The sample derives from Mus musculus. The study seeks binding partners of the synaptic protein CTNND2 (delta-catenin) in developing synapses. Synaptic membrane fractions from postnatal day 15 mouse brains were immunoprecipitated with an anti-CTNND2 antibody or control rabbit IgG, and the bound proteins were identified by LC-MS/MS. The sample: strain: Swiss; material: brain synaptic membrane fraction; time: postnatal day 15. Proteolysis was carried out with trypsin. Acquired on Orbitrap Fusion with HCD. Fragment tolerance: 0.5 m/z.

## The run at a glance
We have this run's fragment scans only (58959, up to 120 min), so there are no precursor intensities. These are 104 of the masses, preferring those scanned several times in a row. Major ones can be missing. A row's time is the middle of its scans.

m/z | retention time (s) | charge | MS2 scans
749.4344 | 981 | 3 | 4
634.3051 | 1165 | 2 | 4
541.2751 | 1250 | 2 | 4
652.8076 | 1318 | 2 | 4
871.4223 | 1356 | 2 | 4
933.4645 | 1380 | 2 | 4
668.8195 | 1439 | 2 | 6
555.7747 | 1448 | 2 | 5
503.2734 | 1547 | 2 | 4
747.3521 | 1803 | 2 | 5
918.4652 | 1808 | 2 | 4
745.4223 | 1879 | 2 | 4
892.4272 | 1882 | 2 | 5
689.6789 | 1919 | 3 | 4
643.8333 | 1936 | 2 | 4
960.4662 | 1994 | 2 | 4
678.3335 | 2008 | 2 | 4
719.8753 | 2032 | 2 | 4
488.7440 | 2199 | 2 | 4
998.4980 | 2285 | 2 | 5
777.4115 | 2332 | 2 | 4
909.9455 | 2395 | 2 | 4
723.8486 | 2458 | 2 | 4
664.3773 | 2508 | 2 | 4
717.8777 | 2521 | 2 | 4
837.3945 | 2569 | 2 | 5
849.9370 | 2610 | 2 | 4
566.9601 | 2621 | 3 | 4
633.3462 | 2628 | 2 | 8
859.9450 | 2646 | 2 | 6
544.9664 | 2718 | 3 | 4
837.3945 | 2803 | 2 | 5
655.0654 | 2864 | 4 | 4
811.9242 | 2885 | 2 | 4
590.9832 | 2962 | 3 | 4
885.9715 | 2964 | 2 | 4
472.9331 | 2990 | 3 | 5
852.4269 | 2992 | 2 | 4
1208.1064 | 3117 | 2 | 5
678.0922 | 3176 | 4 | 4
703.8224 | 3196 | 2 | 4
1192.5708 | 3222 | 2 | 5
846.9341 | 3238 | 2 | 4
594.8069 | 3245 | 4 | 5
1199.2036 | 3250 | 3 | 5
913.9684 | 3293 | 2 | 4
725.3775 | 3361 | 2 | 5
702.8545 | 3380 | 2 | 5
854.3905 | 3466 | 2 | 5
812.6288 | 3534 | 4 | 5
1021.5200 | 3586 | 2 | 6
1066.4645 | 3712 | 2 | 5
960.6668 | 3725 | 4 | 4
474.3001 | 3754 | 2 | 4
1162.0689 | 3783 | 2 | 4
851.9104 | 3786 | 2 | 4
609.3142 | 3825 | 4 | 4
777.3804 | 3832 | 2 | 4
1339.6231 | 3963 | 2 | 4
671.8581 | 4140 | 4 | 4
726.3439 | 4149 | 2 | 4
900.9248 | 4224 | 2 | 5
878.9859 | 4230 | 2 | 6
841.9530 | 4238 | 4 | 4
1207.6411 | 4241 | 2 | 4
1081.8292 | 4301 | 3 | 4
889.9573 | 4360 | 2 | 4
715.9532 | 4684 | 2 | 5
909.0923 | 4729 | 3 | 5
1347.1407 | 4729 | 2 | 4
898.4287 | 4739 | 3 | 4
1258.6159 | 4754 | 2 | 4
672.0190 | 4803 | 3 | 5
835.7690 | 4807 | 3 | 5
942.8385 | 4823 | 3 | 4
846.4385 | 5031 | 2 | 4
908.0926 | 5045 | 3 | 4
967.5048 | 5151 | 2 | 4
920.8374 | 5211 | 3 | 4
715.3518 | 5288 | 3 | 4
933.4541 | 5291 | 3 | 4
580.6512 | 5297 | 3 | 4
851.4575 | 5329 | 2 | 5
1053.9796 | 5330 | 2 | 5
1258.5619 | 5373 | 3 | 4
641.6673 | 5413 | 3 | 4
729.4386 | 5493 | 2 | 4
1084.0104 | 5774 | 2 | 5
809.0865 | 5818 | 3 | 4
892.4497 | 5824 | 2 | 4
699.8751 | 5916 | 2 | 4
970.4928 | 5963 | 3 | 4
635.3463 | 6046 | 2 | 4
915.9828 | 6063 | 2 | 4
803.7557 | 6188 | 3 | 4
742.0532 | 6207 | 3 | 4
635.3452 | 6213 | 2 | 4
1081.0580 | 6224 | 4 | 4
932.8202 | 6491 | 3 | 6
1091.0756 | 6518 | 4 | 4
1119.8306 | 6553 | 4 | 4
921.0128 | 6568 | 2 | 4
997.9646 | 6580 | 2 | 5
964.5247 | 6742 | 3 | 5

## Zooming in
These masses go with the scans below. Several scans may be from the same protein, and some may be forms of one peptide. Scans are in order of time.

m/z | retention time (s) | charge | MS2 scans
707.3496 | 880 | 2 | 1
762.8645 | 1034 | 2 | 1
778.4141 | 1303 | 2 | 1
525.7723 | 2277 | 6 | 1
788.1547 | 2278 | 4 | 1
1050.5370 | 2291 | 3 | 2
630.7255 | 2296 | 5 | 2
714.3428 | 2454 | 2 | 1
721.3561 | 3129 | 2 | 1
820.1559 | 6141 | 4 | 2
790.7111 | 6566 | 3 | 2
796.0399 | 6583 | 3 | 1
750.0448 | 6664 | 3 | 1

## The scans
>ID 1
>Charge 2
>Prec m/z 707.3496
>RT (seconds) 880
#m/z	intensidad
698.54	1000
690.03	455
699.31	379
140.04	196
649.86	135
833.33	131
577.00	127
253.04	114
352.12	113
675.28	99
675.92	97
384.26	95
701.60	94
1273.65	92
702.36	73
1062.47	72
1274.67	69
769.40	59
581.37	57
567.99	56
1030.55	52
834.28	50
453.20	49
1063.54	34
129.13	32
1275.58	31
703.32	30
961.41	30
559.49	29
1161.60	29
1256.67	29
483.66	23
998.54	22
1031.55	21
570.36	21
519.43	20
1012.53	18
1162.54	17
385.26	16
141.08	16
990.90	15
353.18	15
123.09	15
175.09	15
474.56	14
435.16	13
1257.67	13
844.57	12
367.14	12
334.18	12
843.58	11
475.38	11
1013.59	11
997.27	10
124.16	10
Marked peaks: 175.09: y1 | 833.33: y8 | 961.41: y9 | 1062.47: y10 | 1161.60: y11 | 649.86: y12++ | 253.04: b2 | 352.12: b3 | 453.20: b4 | 435.16: b4-H2O | 698.54: p-H2O++ | 353.18: b3 M+1 | 834.28: y8 M+1 | 1063.54: y10 M+1 | 1162.54: y11 M+1
Potential peptides:
* DHVTKPTAM(ox)GQGR	0.99
From: Protein FAM131B (Fam131b, Q3TY60)

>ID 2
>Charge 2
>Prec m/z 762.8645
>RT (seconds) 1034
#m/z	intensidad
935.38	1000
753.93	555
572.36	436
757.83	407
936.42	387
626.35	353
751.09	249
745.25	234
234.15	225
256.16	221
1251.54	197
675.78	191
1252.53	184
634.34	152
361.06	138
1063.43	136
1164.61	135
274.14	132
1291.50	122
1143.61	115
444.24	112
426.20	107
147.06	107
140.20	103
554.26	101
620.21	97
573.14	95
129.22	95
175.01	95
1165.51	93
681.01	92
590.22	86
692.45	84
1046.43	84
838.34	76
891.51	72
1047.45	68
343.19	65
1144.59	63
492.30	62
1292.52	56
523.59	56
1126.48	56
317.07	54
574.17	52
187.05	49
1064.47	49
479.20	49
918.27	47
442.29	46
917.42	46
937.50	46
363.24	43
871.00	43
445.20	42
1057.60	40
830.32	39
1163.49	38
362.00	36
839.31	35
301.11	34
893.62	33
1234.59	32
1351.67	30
Marked peaks: 234.15: y2 | 363.24: y3 | 492.30: y4 | 620.21: y5 | 838.34: y7 | 935.38: y8 | 1063.43: y9 | 1164.61: y10 | 1251.54: y11 | 626.35: y11++ | 675.78: y12++ | 175.01: b2 | 274.14: b3 | 361.06: b4 | 590.22: b6 | 1291.50: b12 | 917.42: y8-H2O | 1046.43: y9-NH3 | 1234.59: y11-NH3 | 256.16: b3-H2O | 343.19: b4-H2O | 444.24: b5-H2O | 147.06: y1 or a2 | 753.93: p-H2O++ | 362.00: b4 M+1 | 445.20: b5-H2O M+1 | 839.31: y7 M+1 | 936.42: y8 M+1 | 1047.45: y9-NH3 M+1 | 1064.47: y9 M+1 | 1165.51: y10 M+1 | 1252.53: y11 M+1 | 1292.52: b12 M+1
Potential peptides:
* SSVSTQPSMKEESK	0.99
From: Adhesion G protein-coupled receptor B3 (Adgrb3, Q80ZF8)

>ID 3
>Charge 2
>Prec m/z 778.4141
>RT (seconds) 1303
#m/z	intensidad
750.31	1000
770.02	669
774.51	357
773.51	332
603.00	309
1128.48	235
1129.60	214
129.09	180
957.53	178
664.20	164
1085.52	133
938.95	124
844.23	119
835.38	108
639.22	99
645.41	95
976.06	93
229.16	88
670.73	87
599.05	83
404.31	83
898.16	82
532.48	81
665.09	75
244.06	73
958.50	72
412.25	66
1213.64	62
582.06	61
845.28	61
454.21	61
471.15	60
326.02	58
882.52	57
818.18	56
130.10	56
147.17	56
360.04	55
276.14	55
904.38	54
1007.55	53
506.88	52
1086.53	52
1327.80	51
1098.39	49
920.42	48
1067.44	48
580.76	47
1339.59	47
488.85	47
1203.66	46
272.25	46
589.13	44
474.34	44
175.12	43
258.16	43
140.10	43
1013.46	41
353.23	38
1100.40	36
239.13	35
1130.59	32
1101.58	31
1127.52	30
Marked peaks: 147.17: y1 | 276.14: y2 | 404.31: y3 | 532.48: y4 | 645.41: y5 | 773.51: y6 | 844.23: y7 | 957.53: y8 | 1085.52: y9 | 1213.64: y10 | 1327.80: y11 | 664.20: y11++ | 229.16: b2 | 471.15: b4 | 129.09: y1-H2O | 258.16: y2-H2O | 326.02: b3-NH3 | 454.21: b4-NH3 | 1007.55: b9-NH3 | 845.28: y7 M+1 | 958.50: y8 M+1 | 1086.53: y9 M+1
Potential peptides:
* NNNQQLAQLQKEK	0.99
From: Nck-associated protein 1 (Nckap1, P28660)

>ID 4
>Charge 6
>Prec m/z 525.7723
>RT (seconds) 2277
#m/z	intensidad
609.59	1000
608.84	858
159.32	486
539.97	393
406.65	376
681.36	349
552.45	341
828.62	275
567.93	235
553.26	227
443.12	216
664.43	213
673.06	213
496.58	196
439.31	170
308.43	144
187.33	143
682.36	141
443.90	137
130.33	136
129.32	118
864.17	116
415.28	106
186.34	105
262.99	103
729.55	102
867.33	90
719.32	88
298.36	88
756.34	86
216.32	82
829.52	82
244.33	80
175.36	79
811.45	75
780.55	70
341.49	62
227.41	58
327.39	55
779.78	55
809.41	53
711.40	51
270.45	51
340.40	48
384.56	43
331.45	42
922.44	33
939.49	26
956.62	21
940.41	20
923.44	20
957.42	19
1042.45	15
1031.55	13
Marked peaks: 175.36: y1 | 331.45: y2 | 384.56: y6++ | 496.58: y8++ | 608.84: y10++ | 673.06: y11++ | 729.55: y12++ | 828.62: y14++ | 864.17: y15++ | 956.62: y17++ | 719.32: y19+++ | 308.43: b3 | 439.31: b4 | 552.45: b5 | 681.36: b6 | 341.49: b6++ | 159.32: imm. W | 682.36: b6 M+1
Potential peptides:
* VAHMIEWQGWGKAPTIQPQHSHEAVRR	0.99
From: Protein FAM131B (Fam131b, Q3TY60)

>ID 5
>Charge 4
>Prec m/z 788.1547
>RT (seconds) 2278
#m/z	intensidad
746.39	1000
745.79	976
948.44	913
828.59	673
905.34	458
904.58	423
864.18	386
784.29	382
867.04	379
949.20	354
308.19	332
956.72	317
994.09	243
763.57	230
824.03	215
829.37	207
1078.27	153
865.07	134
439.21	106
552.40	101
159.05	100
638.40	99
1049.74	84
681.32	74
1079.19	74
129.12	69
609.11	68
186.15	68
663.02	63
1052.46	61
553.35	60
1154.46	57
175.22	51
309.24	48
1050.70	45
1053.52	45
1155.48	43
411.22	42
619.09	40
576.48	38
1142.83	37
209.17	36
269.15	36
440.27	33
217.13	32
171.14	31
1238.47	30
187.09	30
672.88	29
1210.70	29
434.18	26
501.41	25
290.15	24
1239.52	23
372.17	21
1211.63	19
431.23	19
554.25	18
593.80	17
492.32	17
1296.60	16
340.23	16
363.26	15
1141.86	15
The same neutral mass as scan 4, in a different charge state and at about the same time. Recurring here: scan 4's b4, b5, b6, y1, y11++, y14++, y15++ and y17++.
Marked peaks: 175.22: y1 | 501.41: y4 | 672.88: y11++ | 828.59: y14++ | 864.18: y15++ | 956.72: y17++ | 638.40: y17+++ | 1049.74: y18++ | 1078.27: y19++ | 824.03: y21+++ | 867.04: y22+++ | 904.58: y23+++ | 948.44: y24+++ | 994.09: y25+++ | 171.14: b2 | 308.19: b3 | 439.21: b4 | 552.40: b5 | 681.32: b6 | 434.18: b7++ | 1052.46: b9 | 1238.47: b10 | 290.15: b3-H2O | 411.22: a4 | 159.05: imm. W | 440.27: b4 M+1 | 1053.52: b9 M+1 | 1239.52: b10 M+1
Potential peptides:
* VAHMIEWQGWGKAPTIQPQHSHEAVRR	0.99
From: Protein FAM131B (Fam131b, Q3TY60)

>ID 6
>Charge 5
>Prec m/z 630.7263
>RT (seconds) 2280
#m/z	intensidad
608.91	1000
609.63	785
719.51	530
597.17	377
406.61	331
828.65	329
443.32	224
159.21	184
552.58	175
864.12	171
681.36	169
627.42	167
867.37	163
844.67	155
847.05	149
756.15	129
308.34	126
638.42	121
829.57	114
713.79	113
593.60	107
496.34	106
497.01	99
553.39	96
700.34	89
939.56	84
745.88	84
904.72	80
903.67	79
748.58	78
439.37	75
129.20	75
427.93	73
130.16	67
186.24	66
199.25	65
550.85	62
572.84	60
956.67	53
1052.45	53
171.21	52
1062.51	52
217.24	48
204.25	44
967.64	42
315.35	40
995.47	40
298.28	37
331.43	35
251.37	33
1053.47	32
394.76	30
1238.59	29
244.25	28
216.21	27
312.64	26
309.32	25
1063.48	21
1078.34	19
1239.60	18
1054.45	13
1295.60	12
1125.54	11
Same neutral mass as scan 4, at another charge and at about the same time. The peaks in common include scan 4's b6, y2, y8++, y10++, y14++, y15++, y17++ and y19+++.
Marked peaks: 331.43: y2 | 251.37: y4++ | 427.93: y7++ | 496.34: y8++ | 608.91: y10++ | 828.65: y14++ | 864.12: y15++ | 956.67: y17++ | 638.42: y17+++ | 700.34: y18+++ | 719.51: y19+++ | 904.72: y23+++ | 171.21: b2 | 308.34: b3 | 439.37: b4 | 681.36: b6 | 867.37: b7 | 995.47: b8 | 1052.45: b9 | 1238.59: b10 | 1295.60: b11 | 847.05: b15++ | 903.67: b16++ | 627.42: p-H2O^5 | 159.21: imm. W | 1053.47: b9 M+1 | 1239.60: b10 M+1
Potential peptides:
* VAHMIEWQGWGKAPTIQPQHSHEAVRR	0.99
From: Protein FAM131B (Fam131b, Q3TY60)

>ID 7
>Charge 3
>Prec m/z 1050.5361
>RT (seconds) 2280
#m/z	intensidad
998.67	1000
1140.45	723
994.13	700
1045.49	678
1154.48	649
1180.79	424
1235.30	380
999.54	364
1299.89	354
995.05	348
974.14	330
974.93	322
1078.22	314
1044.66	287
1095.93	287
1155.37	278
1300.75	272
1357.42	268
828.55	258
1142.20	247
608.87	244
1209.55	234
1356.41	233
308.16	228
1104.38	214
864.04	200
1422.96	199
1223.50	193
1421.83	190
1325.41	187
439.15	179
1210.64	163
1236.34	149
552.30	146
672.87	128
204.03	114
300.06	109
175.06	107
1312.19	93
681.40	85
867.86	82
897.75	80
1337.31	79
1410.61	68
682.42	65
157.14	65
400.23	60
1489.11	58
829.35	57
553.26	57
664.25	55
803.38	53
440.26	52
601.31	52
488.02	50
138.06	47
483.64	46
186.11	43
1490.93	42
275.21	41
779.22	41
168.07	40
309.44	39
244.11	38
The same neutral mass as scan 5, in a different charge state and at about the same time. Recurring here: scan 5's b5, b6, y1, y11++, y14++, y15++, y19++ and y25+++.
Marked peaks: 175.06: y1 | 608.87: y10++ | 672.87: y11++ | 828.55: y14++ | 864.04: y15++ | 1078.22: y19++ | 1142.20: y20++ | 1235.30: y21++ | 1299.89: y22++ | 1356.41: y23++ | 1421.83: y24++ | 994.13: y25+++ | 308.16: b3 | 439.15: b4 | 552.30: b5 | 681.40: b6 | 1325.41: b23++ | 1410.61: b25++ | 157.14: y1-H2O | 1044.66: p-H2O+++ | 440.26: b4 M+1 | 553.26: b5 M+1
Potential peptides:
* VAHMIEWQGWGKAPTIQPQHSHEAVRR	0.99
From: Protein FAM131B (Fam131b, Q3TY60)

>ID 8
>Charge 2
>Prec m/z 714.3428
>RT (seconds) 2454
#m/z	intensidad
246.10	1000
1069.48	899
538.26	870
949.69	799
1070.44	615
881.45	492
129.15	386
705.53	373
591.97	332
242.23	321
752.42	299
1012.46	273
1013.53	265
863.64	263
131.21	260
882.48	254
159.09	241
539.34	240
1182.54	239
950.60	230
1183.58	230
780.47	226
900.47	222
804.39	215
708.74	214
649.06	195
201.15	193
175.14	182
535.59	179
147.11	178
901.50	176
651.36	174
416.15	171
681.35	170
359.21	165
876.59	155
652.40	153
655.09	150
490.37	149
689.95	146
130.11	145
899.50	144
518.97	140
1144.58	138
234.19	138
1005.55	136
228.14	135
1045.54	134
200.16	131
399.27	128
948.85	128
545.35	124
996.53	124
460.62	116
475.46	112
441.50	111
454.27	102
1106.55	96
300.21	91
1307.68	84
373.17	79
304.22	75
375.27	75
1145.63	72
Marked peaks: 175.14: y1 | 304.22: y2 | 538.26: y4 | 651.36: y5 | 752.42: y6 | 881.45: y7 | 441.50: y7++ | 1012.46: y8 | 1069.48: y9 | 1182.54: y10 | 591.97: y10++ | 649.06: y11++ | 246.10: b2 | 359.21: b3 | 416.15: b4 | 228.14: b2-H2O | 1106.55: b10-H2O | 705.53: p-H2O++ | 539.34: y4 M+1 | 882.48: y7 M+1 | 1070.44: y9 M+1
Potential peptides:
* MNIGMETLPHER	0.99
From: Adhesion G protein-coupled receptor B3 (Adgrb3, Q80ZF8)

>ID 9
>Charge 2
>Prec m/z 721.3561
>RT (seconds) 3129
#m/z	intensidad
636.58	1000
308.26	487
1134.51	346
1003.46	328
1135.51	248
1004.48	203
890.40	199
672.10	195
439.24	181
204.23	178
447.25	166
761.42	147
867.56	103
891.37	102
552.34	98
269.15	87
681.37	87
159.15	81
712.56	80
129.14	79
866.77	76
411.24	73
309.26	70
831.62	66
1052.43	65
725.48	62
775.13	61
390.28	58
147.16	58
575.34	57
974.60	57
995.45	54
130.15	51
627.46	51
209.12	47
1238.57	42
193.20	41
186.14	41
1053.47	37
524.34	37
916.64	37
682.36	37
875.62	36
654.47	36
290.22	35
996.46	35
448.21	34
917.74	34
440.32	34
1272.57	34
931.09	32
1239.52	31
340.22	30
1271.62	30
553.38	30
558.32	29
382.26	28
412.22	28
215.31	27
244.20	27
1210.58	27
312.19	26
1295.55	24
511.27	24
Compared with scan 7, the neutral mass is about 1707.89 Da lighter. The peaks in common include scan 7's b3, b4, b5 and b6.
Marked peaks: 147.16: y1 | 204.23: y2 | 390.28: y3 | 447.25: y4 | 575.34: y5 | 761.42: y6 | 890.40: y7 | 1003.46: y8 | 1134.51: y9 | 1271.62: y10 | 636.58: y10++ | 672.10: y11++ | 308.26: b3 | 439.24: b4 | 552.34: b5 | 681.37: b6 | 867.56: b7 | 995.45: b8 | 1052.43: b9 | 1238.57: b10 | 1295.55: b11 | 129.14: y1-H2O | 186.14: y2-H2O | 558.32: y5-NH3 | 290.22: b3-H2O | 411.24: a4 | 524.34: a5 | 1210.58: a10 | 712.56: p-H2O++ | 159.15: imm. W | 440.32: b4 M+1 | 448.21: y4 M+1 | 553.38: b5 M+1 | 682.36: b6 M+1 | 891.37: y7 M+1 | 996.46: b8 M+1 | 1004.48: y8 M+1 | 1053.47: b9 M+1 | 1135.51: y9 M+1 | 1239.52: b10 M+1
Potential peptides:
* VAHMIEWQGWGK	0.99
From: Protein FAM131B (Fam131b, Q3TY60)

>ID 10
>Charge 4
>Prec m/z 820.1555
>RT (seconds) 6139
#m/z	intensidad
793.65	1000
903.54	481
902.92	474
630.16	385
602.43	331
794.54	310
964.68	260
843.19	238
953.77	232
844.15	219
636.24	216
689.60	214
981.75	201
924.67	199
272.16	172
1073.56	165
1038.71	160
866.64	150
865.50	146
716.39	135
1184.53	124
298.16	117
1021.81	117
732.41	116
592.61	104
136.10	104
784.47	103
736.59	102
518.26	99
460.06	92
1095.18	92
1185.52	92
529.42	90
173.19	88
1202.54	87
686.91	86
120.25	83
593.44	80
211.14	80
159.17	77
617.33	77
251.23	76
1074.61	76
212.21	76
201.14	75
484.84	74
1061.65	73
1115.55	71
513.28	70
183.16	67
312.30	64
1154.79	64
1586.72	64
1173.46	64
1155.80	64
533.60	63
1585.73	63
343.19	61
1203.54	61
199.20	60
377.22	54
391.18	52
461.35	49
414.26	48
Marked peaks: 272.16: y2 | 1073.56: y8 | 1585.73: y13 | 793.65: y13++ | 843.19: y14++ | 924.67: y15++ | 981.75: y16++ | 251.23: b2 | 312.30: b6++ | 865.50: b8 | 484.84: b9++ | 1115.55: b10 | 1202.54: b11 | 518.26: b5-H2O | 1184.53: b11-H2O | 120.25: imm. F | 136.10: imm. Y | 159.17: imm. W | 1074.61: y8 M+1 | 1185.52: b11-H2O M+1 | 1203.54: b11 M+1 | 1586.72: y13 M+1
Potential peptides:
* LHTALSELCFSINYVPNMAVWEHTFTPR selected as M+1	0.90
From: Nck-associated protein 1 (Nckap1, P28660)

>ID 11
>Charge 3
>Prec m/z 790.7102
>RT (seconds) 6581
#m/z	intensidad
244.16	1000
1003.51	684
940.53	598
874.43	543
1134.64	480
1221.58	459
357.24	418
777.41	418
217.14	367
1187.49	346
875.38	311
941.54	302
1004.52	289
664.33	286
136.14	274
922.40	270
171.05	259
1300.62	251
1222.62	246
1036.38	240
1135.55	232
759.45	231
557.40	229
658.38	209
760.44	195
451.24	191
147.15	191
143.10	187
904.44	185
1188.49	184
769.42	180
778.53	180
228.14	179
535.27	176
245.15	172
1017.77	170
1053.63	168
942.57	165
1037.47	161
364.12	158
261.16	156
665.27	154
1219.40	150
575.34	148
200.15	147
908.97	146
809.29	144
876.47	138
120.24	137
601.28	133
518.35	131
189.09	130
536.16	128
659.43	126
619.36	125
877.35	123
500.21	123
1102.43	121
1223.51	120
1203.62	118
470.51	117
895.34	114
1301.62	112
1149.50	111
Marked peaks: 147.15: y1 | 244.16: y2 | 357.24: y3 | 557.40: y5 | 658.38: y6 | 759.45: y7 | 874.43: y8 | 1003.51: y9 | 1134.64: y10 | 1221.58: y11 | 217.14: b2 | 364.12: b3 | 451.24: b4 | 809.29: b7 | 922.40: b8 | 1036.38: b9 | 1149.50: b10 | 575.34: b10++ | 1203.62: y11-H2O | 904.44: b8-H2O | 189.09: a2 | 875.38: y8 M+1 | 1004.52: y9 M+1 | 1037.47: b9 M+1 | 1135.55: y10 M+1 | 1222.62: y11 M+1
Potential peptides:
* TDFSWDGINLSMEDTTSILPK	0.99
From: Protein FAM131B (Fam131b, Q3TY60)

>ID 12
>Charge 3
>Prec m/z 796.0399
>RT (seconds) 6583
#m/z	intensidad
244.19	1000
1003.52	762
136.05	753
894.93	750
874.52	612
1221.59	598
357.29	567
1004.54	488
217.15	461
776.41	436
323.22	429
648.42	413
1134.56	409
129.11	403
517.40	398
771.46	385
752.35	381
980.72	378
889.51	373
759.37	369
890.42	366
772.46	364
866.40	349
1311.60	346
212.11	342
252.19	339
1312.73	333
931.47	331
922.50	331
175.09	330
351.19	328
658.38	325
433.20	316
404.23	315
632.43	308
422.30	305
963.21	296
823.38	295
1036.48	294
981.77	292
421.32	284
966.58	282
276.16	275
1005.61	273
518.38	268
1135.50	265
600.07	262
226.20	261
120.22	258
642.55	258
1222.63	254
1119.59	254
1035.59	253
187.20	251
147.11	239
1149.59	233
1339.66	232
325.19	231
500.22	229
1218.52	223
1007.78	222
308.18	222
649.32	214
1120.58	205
Compared with scan 11, the neutral mass is about 15.99 Da heavier. Shared peaks include that scan's b10, y1, y2, y3, y6, y7, y8 and y9.
Marked peaks: 147.11: y1 | 244.19: y2 | 357.29: y3 | 658.38: y6 | 759.37: y7 | 874.52: y8 | 1003.52: y9 | 217.15: b2 | 752.35: b6 | 922.50: b8 | 1036.48: b9 | 1149.59: b10 | 129.11: y1-H2O | 433.20: b4-H2O | 1218.52: b11-H2O | 226.20: y2-H2O or b4++ | 120.22: imm. F | 1004.54: y9 M+1
Potential peptides:
* TDFSWDGINLSM(ox)EDTTSILPK	0.99
From: Protein FAM131B (Fam131b, Q3TY60)

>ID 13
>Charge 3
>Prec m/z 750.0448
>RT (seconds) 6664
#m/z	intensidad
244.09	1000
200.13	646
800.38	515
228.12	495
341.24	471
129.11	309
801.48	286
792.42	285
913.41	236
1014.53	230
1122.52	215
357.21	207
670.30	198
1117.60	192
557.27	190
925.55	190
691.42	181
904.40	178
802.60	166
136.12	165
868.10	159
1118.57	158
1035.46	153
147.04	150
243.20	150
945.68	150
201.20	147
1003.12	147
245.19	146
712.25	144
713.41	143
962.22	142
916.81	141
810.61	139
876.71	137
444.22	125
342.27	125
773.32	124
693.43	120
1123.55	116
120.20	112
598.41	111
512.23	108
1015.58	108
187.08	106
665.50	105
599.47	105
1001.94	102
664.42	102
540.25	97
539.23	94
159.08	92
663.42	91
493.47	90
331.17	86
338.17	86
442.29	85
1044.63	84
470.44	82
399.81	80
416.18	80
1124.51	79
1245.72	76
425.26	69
Marked peaks: 147.04: y1 | 244.09: y2 | 357.21: y3 | 598.41: y5 | 713.41: y6 | 800.38: y7 | 913.41: y8 | 1014.53: y9 | 1117.60: y10 | 1245.72: y11 | 904.40: y16++ | 228.12: b2 | 341.24: b3 | 442.29: b4 | 557.27: b5 | 670.30: b6 | 773.32: b7 | 1003.12: b18++ | 129.11: y1-H2O | 425.26: b4-NH3 | 539.23: b5-H2O | 540.25: b5-NH3 | 200.13: a2 | 801.48: y7 M+1 | 1015.58: y9 M+1 | 1118.57: y10 M+1
Potential peptides:
* NLITDICTEQCTLSDQLLPK	0.99
From: Nck-associated protein 1 (Nckap1, P28660)

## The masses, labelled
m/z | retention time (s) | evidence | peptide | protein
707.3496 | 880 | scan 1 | DHVTKPTAM(ox)GQGR | Fam131b
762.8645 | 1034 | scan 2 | SSVSTQPSMKEESK | Adgrb3
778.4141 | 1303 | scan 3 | NNNQQLAQLQKEK | Nckap1
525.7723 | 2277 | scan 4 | VAHMIEWQGWGKAPTIQPQHSHEAVRR | Fam131b
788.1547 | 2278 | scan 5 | VAHMIEWQGWGKAPTIQPQHSHEAVRR | Fam131b
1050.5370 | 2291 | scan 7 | VAHMIEWQGWGKAPTIQPQHSHEAVRR | Fam131b
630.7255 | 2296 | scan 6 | VAHMIEWQGWGKAPTIQPQHSHEAVRR | Fam131b
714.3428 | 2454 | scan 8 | MNIGMETLPHER | Adgrb3
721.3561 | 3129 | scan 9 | VAHMIEWQGWGK | Fam131b
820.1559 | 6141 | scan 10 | LHTALSELCFSINYVPNMAVWEHTFTPR selected as M+1 | Nckap1
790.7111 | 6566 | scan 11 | TDFSWDGINLSMEDTTSILPK | Fam131b
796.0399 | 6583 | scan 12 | TDFSWDGINLSM(ox)EDTTSILPK | Fam131b
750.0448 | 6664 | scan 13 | NLITDICTEQCTLSDQLLPK | Nckap1

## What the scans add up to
- Scans 1, 4, 5, 6, 7, 9, 11 and 12: 4 peptides of Protein FAM131B (Fam131b, Q3TY60). These scans cover residues 22-42 and 69-108 of its 332 residues.
- Scans 2 and 8: 2 peptides of Adhesion G protein-coupled receptor B3 (Adgrb3, Q80ZF8). These scans cover residues 1314-1339 of its 1522 residues.
- Scans 3, 10 and 13: 3 peptides of Nck-associated protein 1 (Nckap1, P28660). These scans cover residues 71-83, 612-631 and 678-705 of its 1128 residues.